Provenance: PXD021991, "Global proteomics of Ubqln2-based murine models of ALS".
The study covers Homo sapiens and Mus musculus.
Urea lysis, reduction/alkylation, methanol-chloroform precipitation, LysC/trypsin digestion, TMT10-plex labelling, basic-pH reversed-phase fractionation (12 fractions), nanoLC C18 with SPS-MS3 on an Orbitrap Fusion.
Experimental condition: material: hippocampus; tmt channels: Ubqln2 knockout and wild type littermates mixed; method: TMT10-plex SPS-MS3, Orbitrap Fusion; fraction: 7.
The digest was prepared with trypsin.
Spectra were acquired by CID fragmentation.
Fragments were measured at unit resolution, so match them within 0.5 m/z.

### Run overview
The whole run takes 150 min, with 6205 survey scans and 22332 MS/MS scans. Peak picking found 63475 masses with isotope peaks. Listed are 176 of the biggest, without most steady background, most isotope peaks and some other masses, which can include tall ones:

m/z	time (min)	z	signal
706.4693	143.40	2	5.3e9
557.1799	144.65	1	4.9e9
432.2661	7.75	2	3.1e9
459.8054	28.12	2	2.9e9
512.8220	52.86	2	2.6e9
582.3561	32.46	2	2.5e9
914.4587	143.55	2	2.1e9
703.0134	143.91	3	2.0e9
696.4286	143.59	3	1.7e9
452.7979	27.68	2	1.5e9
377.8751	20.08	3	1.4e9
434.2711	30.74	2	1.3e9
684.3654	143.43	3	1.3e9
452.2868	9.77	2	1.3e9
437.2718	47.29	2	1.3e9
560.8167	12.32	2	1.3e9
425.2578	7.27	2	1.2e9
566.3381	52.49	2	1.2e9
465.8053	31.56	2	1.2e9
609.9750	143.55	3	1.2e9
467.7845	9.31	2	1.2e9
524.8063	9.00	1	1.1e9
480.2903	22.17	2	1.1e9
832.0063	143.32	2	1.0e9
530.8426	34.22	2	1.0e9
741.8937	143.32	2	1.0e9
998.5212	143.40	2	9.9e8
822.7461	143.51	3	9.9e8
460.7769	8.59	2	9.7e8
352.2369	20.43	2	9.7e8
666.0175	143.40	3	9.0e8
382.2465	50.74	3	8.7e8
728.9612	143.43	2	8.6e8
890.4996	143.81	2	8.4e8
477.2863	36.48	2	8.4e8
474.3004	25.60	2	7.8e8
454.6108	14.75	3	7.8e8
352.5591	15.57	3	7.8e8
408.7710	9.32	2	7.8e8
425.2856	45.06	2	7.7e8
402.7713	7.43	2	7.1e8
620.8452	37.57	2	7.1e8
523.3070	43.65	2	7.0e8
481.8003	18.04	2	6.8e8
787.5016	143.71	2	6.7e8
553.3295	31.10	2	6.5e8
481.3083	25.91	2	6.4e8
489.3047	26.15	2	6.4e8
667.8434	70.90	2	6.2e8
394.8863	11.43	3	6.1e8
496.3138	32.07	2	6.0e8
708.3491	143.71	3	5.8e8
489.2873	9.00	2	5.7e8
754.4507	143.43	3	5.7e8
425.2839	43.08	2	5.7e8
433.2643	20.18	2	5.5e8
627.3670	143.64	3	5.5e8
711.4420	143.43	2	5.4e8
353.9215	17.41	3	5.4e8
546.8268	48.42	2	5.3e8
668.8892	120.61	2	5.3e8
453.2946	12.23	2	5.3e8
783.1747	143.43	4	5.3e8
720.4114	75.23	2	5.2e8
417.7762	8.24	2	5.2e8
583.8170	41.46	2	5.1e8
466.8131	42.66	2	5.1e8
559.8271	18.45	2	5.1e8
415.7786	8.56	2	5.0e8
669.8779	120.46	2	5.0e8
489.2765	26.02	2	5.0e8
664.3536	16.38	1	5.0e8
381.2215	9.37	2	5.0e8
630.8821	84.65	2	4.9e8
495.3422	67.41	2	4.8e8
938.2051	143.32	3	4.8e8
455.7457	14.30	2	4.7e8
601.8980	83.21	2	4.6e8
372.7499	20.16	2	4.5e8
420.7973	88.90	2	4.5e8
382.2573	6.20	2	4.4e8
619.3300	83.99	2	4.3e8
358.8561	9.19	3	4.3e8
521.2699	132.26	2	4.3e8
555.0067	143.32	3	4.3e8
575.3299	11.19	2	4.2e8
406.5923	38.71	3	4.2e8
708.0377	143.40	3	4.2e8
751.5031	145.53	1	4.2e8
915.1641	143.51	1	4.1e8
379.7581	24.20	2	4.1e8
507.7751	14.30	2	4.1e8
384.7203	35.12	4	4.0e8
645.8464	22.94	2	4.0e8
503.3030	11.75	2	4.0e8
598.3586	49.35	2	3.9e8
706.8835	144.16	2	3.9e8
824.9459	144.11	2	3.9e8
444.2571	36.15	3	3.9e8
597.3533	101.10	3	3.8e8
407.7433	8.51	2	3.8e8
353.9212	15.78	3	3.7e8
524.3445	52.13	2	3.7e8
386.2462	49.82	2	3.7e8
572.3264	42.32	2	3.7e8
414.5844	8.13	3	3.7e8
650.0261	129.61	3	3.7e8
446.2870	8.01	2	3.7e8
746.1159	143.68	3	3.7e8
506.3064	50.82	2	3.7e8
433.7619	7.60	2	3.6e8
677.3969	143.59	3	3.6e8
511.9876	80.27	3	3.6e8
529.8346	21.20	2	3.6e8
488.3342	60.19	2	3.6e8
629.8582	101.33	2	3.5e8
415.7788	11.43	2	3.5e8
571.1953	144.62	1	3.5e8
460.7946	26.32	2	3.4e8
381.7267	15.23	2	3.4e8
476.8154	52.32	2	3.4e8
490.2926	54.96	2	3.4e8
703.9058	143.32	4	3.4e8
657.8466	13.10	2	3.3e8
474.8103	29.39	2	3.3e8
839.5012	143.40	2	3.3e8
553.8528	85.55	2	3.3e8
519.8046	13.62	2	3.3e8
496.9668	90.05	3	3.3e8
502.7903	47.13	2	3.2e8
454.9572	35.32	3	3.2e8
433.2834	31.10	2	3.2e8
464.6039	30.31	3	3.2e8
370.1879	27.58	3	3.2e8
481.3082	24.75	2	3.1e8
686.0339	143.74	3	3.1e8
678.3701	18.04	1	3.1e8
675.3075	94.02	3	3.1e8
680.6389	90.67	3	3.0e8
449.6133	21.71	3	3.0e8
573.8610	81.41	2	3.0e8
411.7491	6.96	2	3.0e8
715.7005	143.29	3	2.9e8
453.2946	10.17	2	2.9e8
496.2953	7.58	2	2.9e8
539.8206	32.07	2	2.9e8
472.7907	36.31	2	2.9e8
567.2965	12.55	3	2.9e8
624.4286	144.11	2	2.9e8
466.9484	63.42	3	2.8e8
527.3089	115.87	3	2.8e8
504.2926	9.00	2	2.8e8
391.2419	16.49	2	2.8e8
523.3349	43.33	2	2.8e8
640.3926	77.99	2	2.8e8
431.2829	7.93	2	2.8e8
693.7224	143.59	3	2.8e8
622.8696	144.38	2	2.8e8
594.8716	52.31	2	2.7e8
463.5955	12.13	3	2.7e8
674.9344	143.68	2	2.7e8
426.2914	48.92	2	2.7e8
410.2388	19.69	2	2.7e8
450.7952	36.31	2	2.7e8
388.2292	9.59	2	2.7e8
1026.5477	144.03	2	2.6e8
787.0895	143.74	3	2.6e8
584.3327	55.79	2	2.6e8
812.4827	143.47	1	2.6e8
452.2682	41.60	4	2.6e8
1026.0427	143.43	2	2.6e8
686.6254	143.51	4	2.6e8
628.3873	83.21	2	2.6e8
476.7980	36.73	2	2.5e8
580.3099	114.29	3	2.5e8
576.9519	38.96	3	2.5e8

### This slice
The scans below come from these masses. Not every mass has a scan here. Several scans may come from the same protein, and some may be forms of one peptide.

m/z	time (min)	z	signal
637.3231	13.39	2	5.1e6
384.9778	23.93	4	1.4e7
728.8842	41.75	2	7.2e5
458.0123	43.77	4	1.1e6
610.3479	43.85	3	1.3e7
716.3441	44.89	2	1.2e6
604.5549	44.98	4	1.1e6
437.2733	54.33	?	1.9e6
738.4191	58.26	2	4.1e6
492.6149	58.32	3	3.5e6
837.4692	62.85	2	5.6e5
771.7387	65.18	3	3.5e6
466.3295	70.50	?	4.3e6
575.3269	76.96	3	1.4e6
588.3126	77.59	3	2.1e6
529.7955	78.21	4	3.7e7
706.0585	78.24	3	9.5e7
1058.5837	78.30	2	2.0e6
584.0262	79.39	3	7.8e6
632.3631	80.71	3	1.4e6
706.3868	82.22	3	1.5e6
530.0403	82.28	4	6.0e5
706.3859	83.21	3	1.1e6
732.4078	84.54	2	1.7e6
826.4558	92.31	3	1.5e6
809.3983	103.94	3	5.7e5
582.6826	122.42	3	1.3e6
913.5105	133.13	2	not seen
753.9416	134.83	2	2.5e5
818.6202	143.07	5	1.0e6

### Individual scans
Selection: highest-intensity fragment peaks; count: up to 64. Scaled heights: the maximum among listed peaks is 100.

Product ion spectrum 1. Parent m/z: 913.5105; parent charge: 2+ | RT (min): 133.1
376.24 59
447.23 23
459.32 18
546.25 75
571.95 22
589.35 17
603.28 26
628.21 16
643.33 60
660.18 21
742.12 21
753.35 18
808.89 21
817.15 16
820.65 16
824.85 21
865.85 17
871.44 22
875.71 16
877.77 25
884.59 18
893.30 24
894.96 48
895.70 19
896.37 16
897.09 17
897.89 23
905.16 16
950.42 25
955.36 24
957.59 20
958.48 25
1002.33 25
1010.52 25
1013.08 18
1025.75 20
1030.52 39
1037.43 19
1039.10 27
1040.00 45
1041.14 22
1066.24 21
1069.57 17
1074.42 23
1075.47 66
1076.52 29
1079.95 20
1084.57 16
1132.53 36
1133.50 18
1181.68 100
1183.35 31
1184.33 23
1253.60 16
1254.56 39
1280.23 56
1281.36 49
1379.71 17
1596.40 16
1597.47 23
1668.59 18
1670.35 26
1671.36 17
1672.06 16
Top hit: [TMT6plex]-TQLAVEMYDVAK[TMT6plex] - 0.99
Source protein: RB1-inducible coiled-coil protein 1 (Rb1cc1, Q9ESK9)
Identified fragments:
376.24: y1
447.23: y2
459.32: b2
546.25: y3
643.33: b4
742.12: b5
871.44: b6
955.36: y6
1002.33: b7
1084.57: y7
1183.35: y8
1184.33: y8 iso1
1254.56: y9
1379.71: b10

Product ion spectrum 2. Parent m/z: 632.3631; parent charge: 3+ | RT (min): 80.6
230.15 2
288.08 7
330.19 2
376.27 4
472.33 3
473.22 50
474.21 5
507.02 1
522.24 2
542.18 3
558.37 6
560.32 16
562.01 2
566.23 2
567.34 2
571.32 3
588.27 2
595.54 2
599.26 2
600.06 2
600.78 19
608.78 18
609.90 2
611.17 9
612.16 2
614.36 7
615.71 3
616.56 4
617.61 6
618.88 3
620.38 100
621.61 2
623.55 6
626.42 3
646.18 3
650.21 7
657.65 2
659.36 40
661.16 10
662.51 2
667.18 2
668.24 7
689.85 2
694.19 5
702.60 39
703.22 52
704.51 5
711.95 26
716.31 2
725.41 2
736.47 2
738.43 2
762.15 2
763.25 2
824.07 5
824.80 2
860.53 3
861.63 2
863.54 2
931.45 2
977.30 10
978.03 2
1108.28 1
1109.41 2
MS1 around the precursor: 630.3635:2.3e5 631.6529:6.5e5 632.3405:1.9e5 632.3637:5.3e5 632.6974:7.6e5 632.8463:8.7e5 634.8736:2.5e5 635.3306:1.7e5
Top hit: [TMT6plex]-IESTTGITTTTSPK[TMT6plex] - 0.99
Source protein: RB1-inducible coiled-coil protein 1 (Rb1cc1, Q9ESK9)
Identified fragments:
376.27: y1
472.33: b2
473.22: y2
474.21: y2 iso1
560.32: y3
608.78: b10-H2O^2+
626.42: precursor-H2O^3+
659.36: b11-H2O^2+
661.16: y4
703.22: b12-H2O^2+ or y12-H2O^2+
711.95: b12^2+
863.54: y6
931.45: b7

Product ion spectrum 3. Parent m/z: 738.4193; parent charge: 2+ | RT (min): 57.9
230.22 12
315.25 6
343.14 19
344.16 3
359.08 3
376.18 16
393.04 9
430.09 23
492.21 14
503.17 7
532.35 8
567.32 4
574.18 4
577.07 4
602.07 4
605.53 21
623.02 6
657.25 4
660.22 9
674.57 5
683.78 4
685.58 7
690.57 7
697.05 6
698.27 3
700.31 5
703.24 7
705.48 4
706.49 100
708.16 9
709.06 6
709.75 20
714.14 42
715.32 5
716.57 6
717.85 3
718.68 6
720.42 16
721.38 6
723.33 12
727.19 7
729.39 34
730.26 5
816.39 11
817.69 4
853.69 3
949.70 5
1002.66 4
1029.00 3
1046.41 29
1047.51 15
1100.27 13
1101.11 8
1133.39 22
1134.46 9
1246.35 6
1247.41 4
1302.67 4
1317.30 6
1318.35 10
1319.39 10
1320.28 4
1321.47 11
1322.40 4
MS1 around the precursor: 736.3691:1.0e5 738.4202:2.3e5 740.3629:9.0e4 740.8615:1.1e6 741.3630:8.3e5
Top hit: [TMT6plex]-LSPC[Carbamidomethyl]EQGVK[TMT6plex] - 0.98
Source protein: UPF0462 protein C4orf33 homolog (D3Ertd751e, Q8BGN2)
Identified fragments:
315.25: a1
343.14: b1
359.08: y1-NH3
376.18: y1
430.09: b2
532.35: y3
567.32: y8^2+
660.22: y4
729.39: precursor-H2O^2+
816.39: b5
1046.41: y7
1047.51: y7 iso1
1100.27: b8
1101.11: b8 iso1
1133.39: y8
1134.46: y8 iso1

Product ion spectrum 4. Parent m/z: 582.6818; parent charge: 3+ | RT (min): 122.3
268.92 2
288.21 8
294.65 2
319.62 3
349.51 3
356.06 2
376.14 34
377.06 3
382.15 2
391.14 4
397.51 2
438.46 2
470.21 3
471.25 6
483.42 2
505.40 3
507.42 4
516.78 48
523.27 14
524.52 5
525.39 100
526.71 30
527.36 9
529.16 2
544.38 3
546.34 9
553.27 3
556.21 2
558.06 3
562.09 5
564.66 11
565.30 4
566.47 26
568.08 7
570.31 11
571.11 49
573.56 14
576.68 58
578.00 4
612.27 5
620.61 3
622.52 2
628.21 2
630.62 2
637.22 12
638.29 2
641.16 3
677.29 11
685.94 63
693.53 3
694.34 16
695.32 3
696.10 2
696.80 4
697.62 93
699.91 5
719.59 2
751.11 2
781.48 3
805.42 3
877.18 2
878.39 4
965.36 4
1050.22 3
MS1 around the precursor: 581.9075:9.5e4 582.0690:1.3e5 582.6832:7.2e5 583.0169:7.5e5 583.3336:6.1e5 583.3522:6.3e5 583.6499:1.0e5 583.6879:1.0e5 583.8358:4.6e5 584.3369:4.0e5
Top hit: [TMT6plex]-QLILPGNSGNFK[TMT6plex] - 0.99
Source protein: SLAIN motif-containing protein 2 (Slain2, Q8CI08)
Identified fragments:
376.14: y1
377.06: y1 iso1
471.25: b2
523.27: y2
525.39: y8^2+
526.71: b8^2+
546.34: b9-H2O^2+
566.47: b3-H2O
576.68: precursor-H2O^3+
612.27: b10^2+
637.22: y3
677.29: y4-NH3 or b11-H2O^2+
685.94: b11^2+
694.34: y4
695.32: y4 iso1
697.62: b4
781.48: y5

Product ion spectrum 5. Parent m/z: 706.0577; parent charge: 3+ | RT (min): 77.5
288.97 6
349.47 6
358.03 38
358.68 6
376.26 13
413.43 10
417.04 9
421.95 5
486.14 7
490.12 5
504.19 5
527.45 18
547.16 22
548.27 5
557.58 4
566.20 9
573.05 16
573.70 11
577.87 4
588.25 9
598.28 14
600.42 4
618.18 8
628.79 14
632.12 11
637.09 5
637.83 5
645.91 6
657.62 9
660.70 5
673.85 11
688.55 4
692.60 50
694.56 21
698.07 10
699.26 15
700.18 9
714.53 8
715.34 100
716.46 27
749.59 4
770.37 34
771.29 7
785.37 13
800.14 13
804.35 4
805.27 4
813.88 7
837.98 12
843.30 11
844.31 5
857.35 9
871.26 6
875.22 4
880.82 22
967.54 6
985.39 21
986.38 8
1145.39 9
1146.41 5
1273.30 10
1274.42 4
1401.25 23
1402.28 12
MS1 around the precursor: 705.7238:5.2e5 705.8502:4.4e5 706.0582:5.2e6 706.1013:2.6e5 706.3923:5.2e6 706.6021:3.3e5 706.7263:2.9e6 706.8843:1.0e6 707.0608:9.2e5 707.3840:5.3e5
Top hit: [TMT6plex]-ALLATASQC[Carbamidomethyl]QQPAGNK[TMT6plex] - 0.99
Source protein: Adenylyl cyclase-associated protein 1 (Cap1, P40124)
Identified fragments:
358.03: y5^2+ or y1-H2O
376.26: y1
486.14: y7^2+
490.12: y2
547.16: y3
548.27: y3 iso1
566.20: y8^2+
573.05: b9^2+
598.28: b4
618.18: y4
637.09: b10^2+
673.85: y10^2+
692.60: b11-H2O^2+
699.26: b5
715.34: y5
716.46: y5 iso1
770.37: b6
771.29: b6 iso1
785.37: b13^2+
813.88: b14^2+
843.30: y6
844.31: y6 iso1
857.35: b7
985.39: b8
986.38: b8 iso1
1145.39: b9
1146.41: b9 iso1

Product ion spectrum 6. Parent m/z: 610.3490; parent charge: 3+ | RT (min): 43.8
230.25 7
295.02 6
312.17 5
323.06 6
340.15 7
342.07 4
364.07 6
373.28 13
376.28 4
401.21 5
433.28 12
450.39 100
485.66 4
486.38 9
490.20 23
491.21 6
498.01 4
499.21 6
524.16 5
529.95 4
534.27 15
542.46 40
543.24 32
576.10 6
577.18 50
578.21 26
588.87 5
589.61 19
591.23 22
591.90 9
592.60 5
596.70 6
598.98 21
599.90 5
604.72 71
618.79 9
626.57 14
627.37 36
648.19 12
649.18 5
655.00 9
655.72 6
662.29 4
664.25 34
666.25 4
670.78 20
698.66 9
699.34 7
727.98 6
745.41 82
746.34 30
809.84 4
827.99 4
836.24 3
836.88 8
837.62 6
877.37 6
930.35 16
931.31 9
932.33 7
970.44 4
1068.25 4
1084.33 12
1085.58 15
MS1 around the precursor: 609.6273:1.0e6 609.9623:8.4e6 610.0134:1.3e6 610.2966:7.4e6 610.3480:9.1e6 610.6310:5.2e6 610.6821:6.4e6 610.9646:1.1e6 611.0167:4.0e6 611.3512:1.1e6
Top hit: [TMT6plex]-RIPSTDANPASGGK[TMT6plex] - 0.99
Source protein: Ras-related protein Rab-22A (Rab22a, P35285)
Identified fragments:
342.07: b4^2+
373.28: y6^2+
376.28: y1
433.28: y2
450.39: b6^2+
485.66: b7^2+
490.20: y3
491.21: y3 iso1
499.21: b2
534.27: b8-NH3^2+ or b8-H2O^2+
542.46: b8^2+
577.18: y4
591.23: b9^2+
626.57: b10^2+
648.19: y5
649.18: y5 iso1
670.78: b11^2+
698.66: b12^2+
745.41: y6
746.34: y6 iso1
930.35: y8
931.31: y8 iso1
970.44: b7
1084.33: b8

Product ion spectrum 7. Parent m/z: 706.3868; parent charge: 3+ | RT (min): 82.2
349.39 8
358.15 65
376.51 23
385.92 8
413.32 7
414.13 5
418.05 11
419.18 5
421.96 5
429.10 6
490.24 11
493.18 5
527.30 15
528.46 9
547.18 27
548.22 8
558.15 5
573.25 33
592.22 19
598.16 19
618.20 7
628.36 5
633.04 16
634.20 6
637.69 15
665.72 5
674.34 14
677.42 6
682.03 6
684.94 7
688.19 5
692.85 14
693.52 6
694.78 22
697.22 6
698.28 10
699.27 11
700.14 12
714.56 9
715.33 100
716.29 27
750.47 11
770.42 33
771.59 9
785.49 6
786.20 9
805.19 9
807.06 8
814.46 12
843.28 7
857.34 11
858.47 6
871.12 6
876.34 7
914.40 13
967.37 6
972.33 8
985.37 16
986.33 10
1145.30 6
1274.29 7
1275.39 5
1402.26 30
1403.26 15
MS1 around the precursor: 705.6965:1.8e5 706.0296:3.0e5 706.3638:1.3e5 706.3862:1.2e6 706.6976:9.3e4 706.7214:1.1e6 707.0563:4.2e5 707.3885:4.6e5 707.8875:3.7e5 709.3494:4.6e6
Compared with scan 5, the neutral mass is about 0.99 Da heavier. Recurring here: scan 5's b8, b9, b9^2+, y2, y3, y4, y5 and y10^2+.
Top hit: [TMT6plex]-ALLATASQC[Carbamidomethyl]Q[Deamidated]QPAGNK[TMT6plex] - 0.90 or [TMT6plex]-ALLATASQC[Carbamidomethyl]QQ[Deamidated]PAGNK[TMT6plex] - 0.05
Localization is not certain.
Source protein: Adenylyl cyclase-associated protein 1 (Cap1, P40124)
Identified fragments under the best match:
358.15: y1-H2O or y5^2+
490.24: y2
493.18: b8^2+
527.30: b3
547.18: y3
548.22: y3 iso1
573.25: b9^2+
598.16: b4
618.20: y4
637.69: b10^2+
674.34: y10^2+
692.85: b11-H2O^2+
697.22: y5-H2O
698.28: y5-NH3
699.27: b5
715.33: y5
716.29: y5 iso1
750.47: b12^2+
770.42: b6
771.59: b6 iso1
786.20: b13^2+
814.46: b14^2+
857.34: b7
858.47: b7 iso1
967.37: b8-H2O
972.33: y7
985.37: b8
986.33: b8 iso1
1145.30: b9

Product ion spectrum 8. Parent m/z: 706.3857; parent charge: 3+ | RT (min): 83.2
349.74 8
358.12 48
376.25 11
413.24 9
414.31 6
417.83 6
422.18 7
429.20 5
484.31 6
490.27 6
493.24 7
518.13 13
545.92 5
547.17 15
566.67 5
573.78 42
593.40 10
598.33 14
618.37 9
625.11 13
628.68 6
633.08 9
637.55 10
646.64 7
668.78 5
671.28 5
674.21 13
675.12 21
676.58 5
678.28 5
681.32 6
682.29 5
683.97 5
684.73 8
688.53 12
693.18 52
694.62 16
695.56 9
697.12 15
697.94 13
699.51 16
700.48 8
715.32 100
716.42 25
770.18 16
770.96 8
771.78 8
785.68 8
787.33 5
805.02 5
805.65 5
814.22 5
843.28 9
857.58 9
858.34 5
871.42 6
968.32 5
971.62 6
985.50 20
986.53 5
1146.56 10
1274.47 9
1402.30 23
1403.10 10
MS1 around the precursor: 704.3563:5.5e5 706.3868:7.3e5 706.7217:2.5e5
The same precursor as scan 7. A modification may sit on another residue here, which would move the fragments between the two sites. Recurring here: scan 7's b4, b5, b7, y2, y3, y4, y5 and y10^2+.
Top hit: [TMT6plex]-ALLATASQ[Deamidated]C[Carbamidomethyl]QQPAGNK[TMT6plex] - 0.70 or [TMT6plex]-ALLATASQC[Carbamidomethyl]Q[Deamidated]QPAGNK[TMT6plex] - 0.30
Localization is not certain.
Source protein: Adenylyl cyclase-associated protein 1 (Cap1, P40124)
Identified fragments under the best match:
358.12: y1-H2O or y5^2+
376.25: y1
422.18: y6^2+
490.27: y2
547.17: y3
573.78: b9^2+
598.33: b4
618.37: y4
674.21: y10^2+
681.32: b5-H2O
693.18: b11-H2O^2+
699.51: b5
715.32: y5
716.42: y5 iso1
785.68: b13^2+
843.28: y6 or y14-H2O^2+
857.58: b7
871.42: b15^2+
971.62: y7
1146.56: b9
1274.47: b10

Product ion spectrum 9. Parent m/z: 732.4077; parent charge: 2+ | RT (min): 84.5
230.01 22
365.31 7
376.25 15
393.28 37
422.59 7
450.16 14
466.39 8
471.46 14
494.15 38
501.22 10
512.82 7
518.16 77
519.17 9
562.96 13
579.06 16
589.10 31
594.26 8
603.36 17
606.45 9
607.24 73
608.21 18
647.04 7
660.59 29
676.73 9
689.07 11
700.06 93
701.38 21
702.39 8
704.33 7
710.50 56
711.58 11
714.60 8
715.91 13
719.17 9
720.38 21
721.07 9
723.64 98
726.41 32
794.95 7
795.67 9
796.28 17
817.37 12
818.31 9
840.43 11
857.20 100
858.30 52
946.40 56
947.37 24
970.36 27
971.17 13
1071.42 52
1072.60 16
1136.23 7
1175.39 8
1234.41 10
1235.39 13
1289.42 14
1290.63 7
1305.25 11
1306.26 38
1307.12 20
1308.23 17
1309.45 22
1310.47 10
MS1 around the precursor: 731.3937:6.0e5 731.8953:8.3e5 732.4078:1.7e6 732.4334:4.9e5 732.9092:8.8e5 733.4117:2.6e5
Top hit: [TMT6plex]-YTLPLETQNR - 0.99
Source protein: TOM1-like protein 1 (Tom1l1, Q923U0)
Identified fragments:
365.31: a1
393.28: b1
494.15: b2
518.16: y4
519.17: y4 iso1
607.24: b3
608.21: b3 iso1
704.33: b4
723.64: precursor-H2O^2+
817.37: b5
857.20: y7
858.30: y7 iso1
946.40: b6
947.37: b6 iso1
970.36: y8
971.17: y8 iso1
1071.42: y9
1072.60: y9 iso1
1175.39: b8

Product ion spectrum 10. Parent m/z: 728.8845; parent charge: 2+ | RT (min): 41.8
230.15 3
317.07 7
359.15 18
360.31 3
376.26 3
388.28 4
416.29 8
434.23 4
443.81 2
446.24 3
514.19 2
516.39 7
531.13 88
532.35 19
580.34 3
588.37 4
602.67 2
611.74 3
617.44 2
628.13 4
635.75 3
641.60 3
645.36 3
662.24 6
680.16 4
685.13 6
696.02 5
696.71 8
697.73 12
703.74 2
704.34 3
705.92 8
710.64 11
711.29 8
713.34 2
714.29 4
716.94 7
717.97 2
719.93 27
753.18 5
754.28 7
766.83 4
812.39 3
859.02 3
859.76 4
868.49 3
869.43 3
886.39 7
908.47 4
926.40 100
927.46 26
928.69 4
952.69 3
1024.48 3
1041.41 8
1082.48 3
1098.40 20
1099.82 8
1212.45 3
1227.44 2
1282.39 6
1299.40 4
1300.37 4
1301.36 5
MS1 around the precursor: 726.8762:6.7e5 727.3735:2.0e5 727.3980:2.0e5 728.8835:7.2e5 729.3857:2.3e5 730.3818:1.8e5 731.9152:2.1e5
Top hit: [TMT6plex]-SVN[Deamidated]GGPGSPDLAR - 0.99
Source protein: Protocadherin 7 (Pcdh7, A0A0A6YY83)
Identified fragments:
317.07: b1
359.15: y3
360.31: y3 iso1
388.28: a2
416.29: b2
514.19: b3-NH3
531.13: b3
588.37: b4
645.36: b5
714.29: a6
719.93: precursor-H2O^2+
812.39: y8
886.39: b8
908.47: y10-H2O
926.40: y10
927.46: y10 iso1
1024.48: y11-NH3
1041.41: y11
1098.40: b10

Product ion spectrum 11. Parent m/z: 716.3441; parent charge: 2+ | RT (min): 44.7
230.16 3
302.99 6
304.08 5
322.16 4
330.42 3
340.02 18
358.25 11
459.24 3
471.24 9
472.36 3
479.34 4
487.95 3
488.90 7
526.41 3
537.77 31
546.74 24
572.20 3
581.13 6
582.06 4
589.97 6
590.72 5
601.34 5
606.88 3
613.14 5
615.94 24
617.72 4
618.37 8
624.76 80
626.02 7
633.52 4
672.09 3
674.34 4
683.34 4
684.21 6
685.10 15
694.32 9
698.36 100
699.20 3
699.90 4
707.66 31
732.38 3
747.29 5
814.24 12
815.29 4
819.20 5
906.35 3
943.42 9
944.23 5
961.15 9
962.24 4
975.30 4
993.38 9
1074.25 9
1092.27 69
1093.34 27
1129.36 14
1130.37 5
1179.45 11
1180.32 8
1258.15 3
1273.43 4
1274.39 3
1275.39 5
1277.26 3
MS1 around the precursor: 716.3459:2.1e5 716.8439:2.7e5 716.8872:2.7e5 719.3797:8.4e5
Top hit: [TMT6plex]-TQTGDSSSVSSF - 0.99
Source protein: GRIP1-associated protein 1 (Gripap1, Q8VD04)
Identified fragments:
302.99: a1
322.16: y3-H2O
340.02: y3
459.24: b2
613.14: y6
707.66: precursor-H2O^2+
732.38: b5
819.20: b6
906.35: b7
975.30: b8-H2O
993.38: b8
1074.25: b9-H2O
1092.27: b9
1093.34: b9 iso1
1179.45: b10
1180.32: b10 iso1

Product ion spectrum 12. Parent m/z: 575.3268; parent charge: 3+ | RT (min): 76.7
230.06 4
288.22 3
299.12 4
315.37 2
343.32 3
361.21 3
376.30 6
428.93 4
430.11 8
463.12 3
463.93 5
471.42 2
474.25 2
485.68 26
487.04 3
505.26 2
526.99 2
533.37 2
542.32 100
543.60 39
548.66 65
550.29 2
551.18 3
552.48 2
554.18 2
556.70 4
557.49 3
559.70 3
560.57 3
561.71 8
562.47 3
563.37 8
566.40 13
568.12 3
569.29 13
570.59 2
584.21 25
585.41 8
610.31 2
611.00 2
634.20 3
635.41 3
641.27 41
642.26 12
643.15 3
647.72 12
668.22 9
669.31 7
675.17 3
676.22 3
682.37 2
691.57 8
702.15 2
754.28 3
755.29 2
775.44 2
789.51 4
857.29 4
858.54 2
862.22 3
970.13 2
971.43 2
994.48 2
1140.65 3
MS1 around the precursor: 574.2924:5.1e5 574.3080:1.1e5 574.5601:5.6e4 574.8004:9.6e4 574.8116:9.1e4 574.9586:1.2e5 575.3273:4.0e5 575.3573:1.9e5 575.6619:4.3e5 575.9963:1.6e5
Top hit: [TMT6plex]-SGAVQGAGLLGPGSPAR - 0.99
Source protein: SLAIN motif-containing protein 2 (Slain2, Q8CI08)
Identified fragments:
430.11: y4
485.68: b9^2+
487.04: y5
542.32: b10^2+
566.40: y6-H2O
569.29: precursor-H2O^3+
584.21: y6
585.41: y6 iso1
641.27: y7
642.26: y7 iso1
647.72: b13^2+
691.57: b14^2+
754.28: y8
755.29: y8 iso1
775.44: b16^2+
857.29: b8
1140.65: b11

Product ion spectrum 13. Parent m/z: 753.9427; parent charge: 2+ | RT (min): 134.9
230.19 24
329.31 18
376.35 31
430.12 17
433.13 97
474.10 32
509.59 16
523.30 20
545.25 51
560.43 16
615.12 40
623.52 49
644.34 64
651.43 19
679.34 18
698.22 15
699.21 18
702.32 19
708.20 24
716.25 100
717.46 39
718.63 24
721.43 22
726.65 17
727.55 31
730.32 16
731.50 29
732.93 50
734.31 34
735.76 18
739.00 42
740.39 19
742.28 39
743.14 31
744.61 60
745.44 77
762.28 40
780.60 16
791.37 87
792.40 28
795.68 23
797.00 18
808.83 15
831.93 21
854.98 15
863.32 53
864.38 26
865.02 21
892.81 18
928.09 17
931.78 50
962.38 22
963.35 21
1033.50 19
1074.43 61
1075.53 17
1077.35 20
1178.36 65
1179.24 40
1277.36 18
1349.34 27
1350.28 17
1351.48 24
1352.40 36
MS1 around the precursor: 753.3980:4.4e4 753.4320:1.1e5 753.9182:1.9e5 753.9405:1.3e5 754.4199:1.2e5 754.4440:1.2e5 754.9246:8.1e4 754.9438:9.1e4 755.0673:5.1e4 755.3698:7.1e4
Top hit: [TMT6plex]-MLAVFPAN[Deamidated]GK[TMT6plex] - 0.98
Source protein: Sodium channel protein type 1 subunit alpha (Scn1a, A2APX8)
Identified fragments:
433.13: y2
474.10: b2
545.25: b3
644.34: b4
698.22: y5-H2O
699.21: y5-NH3
716.25: y5
744.61: precursor-H2O^2+
791.37: b5
792.40: b5 iso1
863.32: y6
864.38: y6 iso1
962.38: y7
1033.50: y8
1074.43: b8
1075.53: b8 iso1

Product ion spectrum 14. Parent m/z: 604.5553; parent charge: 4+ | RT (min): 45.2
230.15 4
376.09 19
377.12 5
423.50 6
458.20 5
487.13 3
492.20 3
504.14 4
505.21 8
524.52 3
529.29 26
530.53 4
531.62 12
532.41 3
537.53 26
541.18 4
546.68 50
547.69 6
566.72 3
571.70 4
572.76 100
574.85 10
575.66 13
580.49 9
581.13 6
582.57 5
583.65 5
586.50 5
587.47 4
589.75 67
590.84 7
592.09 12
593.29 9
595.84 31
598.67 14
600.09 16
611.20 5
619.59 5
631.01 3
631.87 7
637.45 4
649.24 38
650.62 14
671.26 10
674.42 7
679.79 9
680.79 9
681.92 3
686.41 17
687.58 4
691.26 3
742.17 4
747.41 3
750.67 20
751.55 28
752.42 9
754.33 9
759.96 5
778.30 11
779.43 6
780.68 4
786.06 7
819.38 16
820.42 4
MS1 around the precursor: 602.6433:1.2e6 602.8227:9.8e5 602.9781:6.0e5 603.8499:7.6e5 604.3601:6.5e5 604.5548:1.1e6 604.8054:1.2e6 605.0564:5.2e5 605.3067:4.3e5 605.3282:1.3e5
Top hit: [TMT6plex]-EC[Carbamidomethyl]LGRPDSLNEHEGSEK[TMT6plex] - 0.99
Source protein: RB1-inducible coiled-coil protein 1 (Rb1cc1, Q9ESK9)
Identified fragments:
376.09: y1
377.12: y1 iso1
487.13: y2-H2O
505.21: y2
529.29: b7^2+
546.68: b12^3+
572.76: b8^2+
589.75: b13^3+
592.09: y3
600.09: precursor-H2O^4+
649.24: y4
679.79: y10^2+
686.41: b10^2+ or y16^3+
750.67: b11^2+
778.30: y5
779.43: y5 iso1
819.38: b12^2+

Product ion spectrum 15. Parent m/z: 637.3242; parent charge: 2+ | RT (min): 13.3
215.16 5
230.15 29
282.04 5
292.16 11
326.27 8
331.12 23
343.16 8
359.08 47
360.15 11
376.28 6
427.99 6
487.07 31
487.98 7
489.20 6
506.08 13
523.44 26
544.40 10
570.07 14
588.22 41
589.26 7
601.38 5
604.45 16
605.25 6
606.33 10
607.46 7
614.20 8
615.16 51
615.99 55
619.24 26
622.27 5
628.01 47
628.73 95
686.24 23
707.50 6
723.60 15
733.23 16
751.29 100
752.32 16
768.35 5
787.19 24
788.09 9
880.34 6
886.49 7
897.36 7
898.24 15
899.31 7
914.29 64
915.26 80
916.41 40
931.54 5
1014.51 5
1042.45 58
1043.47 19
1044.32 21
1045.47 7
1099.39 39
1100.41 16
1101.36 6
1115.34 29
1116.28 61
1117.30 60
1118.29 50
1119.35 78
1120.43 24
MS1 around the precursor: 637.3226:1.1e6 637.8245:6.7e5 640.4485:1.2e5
Top hit: [TMT6plex]-EQTYYQGR - 0.99
Source protein: SHC-transforming protein 3 (Shc3, Q61120)
Identified fragments:
331.12: a1
359.08: b1
487.07: b2
487.98: b2 iso1
506.08: y4-NH3
570.07: b3-H2O
588.22: b3
589.26: b3 iso1
628.01: precursor-H2O^2+
686.24: y5
733.23: b4-H2O
751.29: b4
752.32: b4 iso1
787.19: y6
788.09: y6 iso1
898.24: y7-NH3
899.31: y7-NH3 iso1
914.29: b5
915.26: y7
916.41: y7 iso1
1042.45: b6
1043.47: b6 iso1
1099.39: b7
1100.41: b7 iso1

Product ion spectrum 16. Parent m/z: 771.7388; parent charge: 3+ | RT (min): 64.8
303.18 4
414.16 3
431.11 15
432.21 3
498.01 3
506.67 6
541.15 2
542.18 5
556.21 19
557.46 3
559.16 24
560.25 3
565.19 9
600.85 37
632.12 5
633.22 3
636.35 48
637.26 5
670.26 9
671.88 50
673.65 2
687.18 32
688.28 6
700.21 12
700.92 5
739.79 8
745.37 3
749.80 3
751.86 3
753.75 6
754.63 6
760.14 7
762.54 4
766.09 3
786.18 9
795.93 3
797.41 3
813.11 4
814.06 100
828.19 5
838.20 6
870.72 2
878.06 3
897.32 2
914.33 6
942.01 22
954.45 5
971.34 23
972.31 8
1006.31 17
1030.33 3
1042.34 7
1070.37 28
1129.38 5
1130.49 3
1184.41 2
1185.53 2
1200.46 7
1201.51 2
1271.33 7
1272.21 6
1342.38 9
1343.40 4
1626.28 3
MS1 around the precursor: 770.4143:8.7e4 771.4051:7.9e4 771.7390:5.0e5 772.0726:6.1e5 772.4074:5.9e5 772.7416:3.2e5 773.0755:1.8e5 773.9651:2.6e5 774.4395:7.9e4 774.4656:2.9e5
Top hit: [TMT6plex]-EDSAPVTTVAAAGQVQQQQR - 0.99
Source protein: Protein phosphatase 1 regulatory subunit 14C (Ppp1r14c, Q8R4S0)
Identified fragments:
431.11: y3
432.21: y3 iso1
541.15: y4-H2O
542.18: y4-NH3
559.16: y4
560.25: y4 iso1
565.19: b9^2+
600.85: b10^2+
632.12: b4
636.35: b11^2+
670.26: y5-NH3
671.88: b12^2+
687.18: y5
688.28: y5 iso1
700.21: b13^2+
786.18: y6
814.06: b15^2+
828.19: b6
897.32: y7-NH3
914.33: y7
942.01: b17^2+
971.34: y8
972.31: y8 iso1
1006.31: b18^2+
1030.33: b8
1042.34: y9
1070.37: b19^2+
1129.38: b9
1130.49: b9 iso1
1184.41: y11
1200.46: b10
1201.51: b10 iso1
1342.38: b12
1343.40: b12 iso1

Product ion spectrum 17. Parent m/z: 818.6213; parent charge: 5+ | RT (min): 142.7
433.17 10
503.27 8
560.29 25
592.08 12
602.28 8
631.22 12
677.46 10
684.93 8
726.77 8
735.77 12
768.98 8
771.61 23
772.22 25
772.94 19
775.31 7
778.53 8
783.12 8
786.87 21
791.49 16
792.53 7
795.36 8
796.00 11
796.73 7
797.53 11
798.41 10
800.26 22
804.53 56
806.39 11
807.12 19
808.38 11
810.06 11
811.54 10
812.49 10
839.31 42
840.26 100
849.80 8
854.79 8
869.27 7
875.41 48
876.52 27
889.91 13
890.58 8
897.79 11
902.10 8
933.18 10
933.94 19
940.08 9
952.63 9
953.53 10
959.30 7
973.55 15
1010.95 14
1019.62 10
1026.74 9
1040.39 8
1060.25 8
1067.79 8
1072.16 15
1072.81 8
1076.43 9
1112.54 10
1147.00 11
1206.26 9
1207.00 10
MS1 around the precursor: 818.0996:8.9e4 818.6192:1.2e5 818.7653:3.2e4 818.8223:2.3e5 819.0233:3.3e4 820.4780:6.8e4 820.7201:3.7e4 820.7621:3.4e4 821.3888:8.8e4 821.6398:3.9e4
Top hit: [TMT6plex]-TGDWGEPSITLRPPNEATASTPVQYWQHHPEK[TMT6plex] as its M+1 isotope - 0.90
Source protein: Ankyrin repeat and sterile alpha motif domain-containing protein 1B (Anks1b, Q8BIZ1)
Identified fragments:
503.27: b3
602.28: y3
677.46: y8^2+
839.31: y11^2+
849.80: y20^3+
869.27: b14^2+
875.41: b6
1019.62: y15^2+
1206.26: b21^2+

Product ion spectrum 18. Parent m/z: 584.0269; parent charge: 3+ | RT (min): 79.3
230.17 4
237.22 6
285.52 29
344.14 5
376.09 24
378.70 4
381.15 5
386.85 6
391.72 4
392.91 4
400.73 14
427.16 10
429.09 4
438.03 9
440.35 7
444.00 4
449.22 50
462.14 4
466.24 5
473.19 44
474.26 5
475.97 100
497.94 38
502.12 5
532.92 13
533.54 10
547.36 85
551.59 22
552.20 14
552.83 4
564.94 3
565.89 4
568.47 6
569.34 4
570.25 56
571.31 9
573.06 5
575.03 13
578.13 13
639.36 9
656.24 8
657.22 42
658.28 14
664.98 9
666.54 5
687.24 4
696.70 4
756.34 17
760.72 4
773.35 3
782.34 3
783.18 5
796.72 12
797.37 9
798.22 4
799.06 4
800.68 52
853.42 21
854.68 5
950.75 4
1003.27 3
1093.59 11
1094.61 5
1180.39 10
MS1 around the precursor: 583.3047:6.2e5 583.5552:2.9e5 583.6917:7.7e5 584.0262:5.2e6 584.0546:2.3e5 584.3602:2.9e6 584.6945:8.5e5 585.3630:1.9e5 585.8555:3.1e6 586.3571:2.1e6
Top hit: [TMT6plex]-REATLPPVSPPK[TMT6plex] - 0.99
Source protein: Eukaryotic translation initiation factor 4 gamma 1 (Eif4g1, Q6NZJ6)
Identified fragments:
237.22: y2^2+
285.52: y3^2+
344.14: b4^2+
376.09: y1
378.70: y5^2+
400.73: b5^2+
427.16: y6^2+
449.22: b6^2+
473.19: y2
474.26: y2 iso1
475.97: y7^2+
497.94: b7^2+
547.36: b8^2+
552.20: y3-H2O
570.25: y3
571.31: y3 iso1
578.13: precursor-H2O^3+
639.36: b10^2+ or y4-H2O
657.22: y4
658.28: y4 iso1
687.24: b4
756.34: y5
782.34: b5-H2O
853.42: y6
1093.59: b8
1094.61: b8 iso1
1180.39: b9

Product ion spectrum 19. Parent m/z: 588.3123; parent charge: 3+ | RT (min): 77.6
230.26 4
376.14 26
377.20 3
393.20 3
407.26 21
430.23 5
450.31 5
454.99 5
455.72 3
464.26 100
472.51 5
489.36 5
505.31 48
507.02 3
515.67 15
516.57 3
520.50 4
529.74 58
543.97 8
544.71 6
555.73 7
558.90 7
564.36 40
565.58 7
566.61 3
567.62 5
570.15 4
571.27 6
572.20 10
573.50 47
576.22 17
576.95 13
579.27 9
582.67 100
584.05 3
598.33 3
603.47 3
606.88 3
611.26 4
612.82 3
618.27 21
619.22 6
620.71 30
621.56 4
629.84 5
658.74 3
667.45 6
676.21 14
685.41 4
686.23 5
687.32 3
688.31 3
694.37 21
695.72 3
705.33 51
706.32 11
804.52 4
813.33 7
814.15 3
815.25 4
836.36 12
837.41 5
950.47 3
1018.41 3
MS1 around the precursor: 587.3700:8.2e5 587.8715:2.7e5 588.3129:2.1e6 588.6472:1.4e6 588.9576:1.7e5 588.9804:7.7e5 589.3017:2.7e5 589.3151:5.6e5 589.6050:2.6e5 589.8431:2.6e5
Top hit: [TMT6plex]-VMTDHNMSLEK[TMT6plex] - 0.98
Source protein: RB1-inducible coiled-coil protein 1 (Rb1cc1, Q9ESK9)
Identified fragments:
376.14: y1
377.20: y1 iso1
407.26: b5^2+
464.26: b6^2+
505.31: y2
529.74: b7^2+
564.36: b8-H2O^2+
573.50: b8^2+
618.27: y3
619.22: y3 iso1
620.71: b9-H2O^2+
629.84: b9^2+
676.21: b4
688.31: y4-NH3
694.37: b10^2+
705.33: y4
706.32: y4 iso1
813.33: b5
814.15: b5 iso1
836.36: y5
837.41: y5 iso1
950.47: y6

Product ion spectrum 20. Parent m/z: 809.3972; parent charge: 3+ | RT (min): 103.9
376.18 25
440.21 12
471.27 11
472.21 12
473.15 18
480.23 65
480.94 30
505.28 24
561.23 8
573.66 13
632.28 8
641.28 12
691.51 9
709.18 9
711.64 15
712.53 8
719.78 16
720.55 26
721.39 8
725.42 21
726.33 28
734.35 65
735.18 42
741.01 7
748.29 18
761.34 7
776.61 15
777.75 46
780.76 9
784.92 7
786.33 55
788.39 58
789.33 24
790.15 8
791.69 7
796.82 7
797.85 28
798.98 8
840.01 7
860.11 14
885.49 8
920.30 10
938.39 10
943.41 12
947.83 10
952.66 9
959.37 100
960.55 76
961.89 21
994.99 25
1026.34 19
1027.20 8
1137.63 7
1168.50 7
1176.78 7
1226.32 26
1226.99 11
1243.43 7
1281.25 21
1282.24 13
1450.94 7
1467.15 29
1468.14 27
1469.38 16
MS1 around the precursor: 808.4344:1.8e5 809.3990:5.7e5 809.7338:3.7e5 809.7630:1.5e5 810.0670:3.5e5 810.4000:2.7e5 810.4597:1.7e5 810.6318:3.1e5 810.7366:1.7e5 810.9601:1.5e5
Top hit: [TMT6plex]-SYGATSQENGGWPNGWEK[TMT6plex] - 0.99
Source protein: Vesicular glutamate transporter 2 (Slc17a6, Q8BLE7)
Identified fragments:
376.18: y1
480.23: b2
505.28: y2
632.28: b11-H2O^2+
641.28: b11^2+
709.18: b5
725.42: b12-H2O^2+
734.35: b12^2+
748.29: y4
840.01: b14^2+
959.37: y6
960.55: y6 iso1
961.89: b16^2+
1026.34: b17^2+

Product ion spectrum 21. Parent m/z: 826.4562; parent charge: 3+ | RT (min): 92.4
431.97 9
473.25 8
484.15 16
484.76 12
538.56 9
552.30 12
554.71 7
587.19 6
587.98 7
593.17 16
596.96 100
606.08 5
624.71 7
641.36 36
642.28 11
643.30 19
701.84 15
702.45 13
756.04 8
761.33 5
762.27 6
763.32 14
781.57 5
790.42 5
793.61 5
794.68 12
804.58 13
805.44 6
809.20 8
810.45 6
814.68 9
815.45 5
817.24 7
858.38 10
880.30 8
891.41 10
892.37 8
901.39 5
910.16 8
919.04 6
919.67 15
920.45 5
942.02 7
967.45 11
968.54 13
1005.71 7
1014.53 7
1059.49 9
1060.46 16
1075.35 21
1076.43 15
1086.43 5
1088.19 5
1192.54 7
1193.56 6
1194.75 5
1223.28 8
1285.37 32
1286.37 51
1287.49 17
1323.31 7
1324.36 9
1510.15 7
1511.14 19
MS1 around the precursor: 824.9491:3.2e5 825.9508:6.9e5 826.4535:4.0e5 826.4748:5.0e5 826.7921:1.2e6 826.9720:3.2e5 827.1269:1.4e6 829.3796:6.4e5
Top hit: [TMT6plex]-YGAQNPSGAPLPQPTQPAPK[TMT6plex] - 0.90
Source protein: Ubiquitin-conjugating enzyme E2 J1 (Ube2j1, Q9JJZ4)
Identified fragments:
473.25: y2
484.15: y7^2+
596.96: y9^2+
641.36: y4
642.28: y4 iso1
643.30: b11^2+
701.84: y11^2+
756.04: b13^2+
763.32: b5
804.58: b14^2+
809.20: y14^2+
858.38: y15^2+
910.16: b16-H2O^2+
919.04: b16^2+
967.45: y7
1014.53: y18^2+
1075.35: b9
1076.43: b9 iso1
1192.54: y9
1193.56: y9 iso1
1285.37: b11

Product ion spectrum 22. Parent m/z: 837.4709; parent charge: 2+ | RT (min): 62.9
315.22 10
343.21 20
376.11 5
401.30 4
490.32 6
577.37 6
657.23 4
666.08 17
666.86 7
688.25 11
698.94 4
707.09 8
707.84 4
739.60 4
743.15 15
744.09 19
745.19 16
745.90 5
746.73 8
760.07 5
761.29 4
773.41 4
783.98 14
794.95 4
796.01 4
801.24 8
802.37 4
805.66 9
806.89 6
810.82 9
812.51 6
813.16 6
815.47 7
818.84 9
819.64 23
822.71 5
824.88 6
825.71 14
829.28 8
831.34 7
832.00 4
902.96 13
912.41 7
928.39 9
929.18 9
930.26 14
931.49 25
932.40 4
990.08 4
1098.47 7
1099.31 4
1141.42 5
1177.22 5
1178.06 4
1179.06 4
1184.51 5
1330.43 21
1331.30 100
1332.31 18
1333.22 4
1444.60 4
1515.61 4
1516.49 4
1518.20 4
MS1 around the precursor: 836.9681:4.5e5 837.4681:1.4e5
Top hit: [TMT6plex]-IPSTDANPASGGK[TMT6plex] as its M+1 isotope - 0.98
Source protein: Ras-related protein Rab-22A (Rab22a, P35285)
Identified fragments:
343.21: b1
376.11: y1
666.08: y12^2+
743.15: b5
745.19: y6
912.41: y8-H2O
928.39: b7
930.26: y8
1330.43: y12

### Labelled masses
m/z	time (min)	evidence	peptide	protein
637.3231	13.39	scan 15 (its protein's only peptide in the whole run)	[TMT6plex]-EQTYYQGR	Shc3 (rests on one peptide)
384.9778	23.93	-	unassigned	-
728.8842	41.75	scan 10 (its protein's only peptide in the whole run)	[TMT6plex]-SVN[Deamidated]GGPGSPDLAR	Pcdh7 (rests on one peptide)
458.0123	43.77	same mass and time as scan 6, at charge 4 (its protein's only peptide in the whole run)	[TMT6plex]-RIPSTDANPASGGK[TMT6plex]	Rab22a (rests on one peptide)
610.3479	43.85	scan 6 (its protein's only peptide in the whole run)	[TMT6plex]-RIPSTDANPASGGK[TMT6plex]	Rab22a (rests on one peptide)
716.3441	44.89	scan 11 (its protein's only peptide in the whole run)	[TMT6plex]-TQTGDSSSVSSF	Gripap1 (rests on one peptide)
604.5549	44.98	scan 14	[TMT6plex]-EC[Carbamidomethyl]LGRPDSLNEHEGSEK[TMT6plex]	Rb1cc1
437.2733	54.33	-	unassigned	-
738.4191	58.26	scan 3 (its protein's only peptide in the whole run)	[TMT6plex]-LSPC[Carbamidomethyl]EQGVK[TMT6plex]	D3Ertd751e (rests on one peptide)
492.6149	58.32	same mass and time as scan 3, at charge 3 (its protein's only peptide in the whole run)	[TMT6plex]-LSPC[Carbamidomethyl]EQGVK[TMT6plex]	D3Ertd751e (rests on one peptide)
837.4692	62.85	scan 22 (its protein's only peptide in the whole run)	[TMT6plex]-IPSTDANPASGGK[TMT6plex] as its M+1 isotope	Rab22a (rests on one peptide)
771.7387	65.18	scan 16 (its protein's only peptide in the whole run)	[TMT6plex]-EDSAPVTTVAAAGQVQQQQR	Ppp1r14c (rests on one peptide)
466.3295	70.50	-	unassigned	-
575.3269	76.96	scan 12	[TMT6plex]-SGAVQGAGLLGPGSPAR	Slain2
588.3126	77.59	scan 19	[TMT6plex]-VMTDHNMSLEK[TMT6plex]	Rb1cc1
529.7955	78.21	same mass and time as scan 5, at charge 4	[TMT6plex]-ALLATASQC[Carbamidomethyl]QQPAGNK[TMT6plex]	Cap1
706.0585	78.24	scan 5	[TMT6plex]-ALLATASQC[Carbamidomethyl]QQPAGNK[TMT6plex]	Cap1
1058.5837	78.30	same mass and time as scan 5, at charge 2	[TMT6plex]-ALLATASQC[Carbamidomethyl]QQPAGNK[TMT6plex]	Cap1
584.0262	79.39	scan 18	[TMT6plex]-REATLPPVSPPK[TMT6plex]	Eif4g1
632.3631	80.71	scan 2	[TMT6plex]-IESTTGITTTTSPK[TMT6plex]	Rb1cc1
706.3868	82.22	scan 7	[TMT6plex]-ALLATASQC[Carbamidomethyl]Q[Deamidated]QPAGNK[TMT6plex] (site uncertain)	Cap1
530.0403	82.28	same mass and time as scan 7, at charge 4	[TMT6plex]-ALLATASQC[Carbamidomethyl]Q[Deamidated]QPAGNK[TMT6plex] (site uncertain)	Cap1
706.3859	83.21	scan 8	[TMT6plex]-ALLATASQ[Deamidated]C[Carbamidomethyl]QQPAGNK[TMT6plex] (site uncertain)	Cap1
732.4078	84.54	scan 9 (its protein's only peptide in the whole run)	[TMT6plex]-YTLPLETQNR	Tom1l1 (rests on one peptide)
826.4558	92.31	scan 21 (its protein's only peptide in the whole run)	[TMT6plex]-YGAQNPSGAPLPQPTQPAPK[TMT6plex]	Ube2j1 (rests on one peptide)
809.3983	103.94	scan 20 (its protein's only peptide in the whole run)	[TMT6plex]-SYGATSQENGGWPNGWEK[TMT6plex]	Slc17a6 (rests on one peptide)
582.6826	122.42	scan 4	[TMT6plex]-QLILPGNSGNFK[TMT6plex]	Slain2
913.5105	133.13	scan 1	[TMT6plex]-TQLAVEMYDVAK[TMT6plex]	Rb1cc1
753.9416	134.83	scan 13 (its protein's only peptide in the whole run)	[TMT6plex]-MLAVFPAN[Deamidated]GK[TMT6plex]	Scn1a (rests on one peptide)
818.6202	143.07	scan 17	[TMT6plex]-TGDWGEPSITLRPPNEATASTPVQYWQHHPEK[TMT6plex] as its M+1 isotope	Anks1b

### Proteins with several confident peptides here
- Scans 1, 2, 14 and 19: 4 peptides of RB1-inducible coiled-coil protein 1 (Rb1cc1, Q9ESK9). These scans cover residues 119-130, 215-231, 655-668 and 1002-1012 of its 1588 residues.
- Scans 4 and 12: 2 peptides of SLAIN motif-containing protein 2 (Slain2, Q8CI08). These scans cover residues 35-51 and 227-238 of its 581 residues.
- Scans 6 and 22: 2 peptides of Ras-related protein Rab-22A (Rab22a, P35285). These scans cover residues 165-178 of its 194 residues.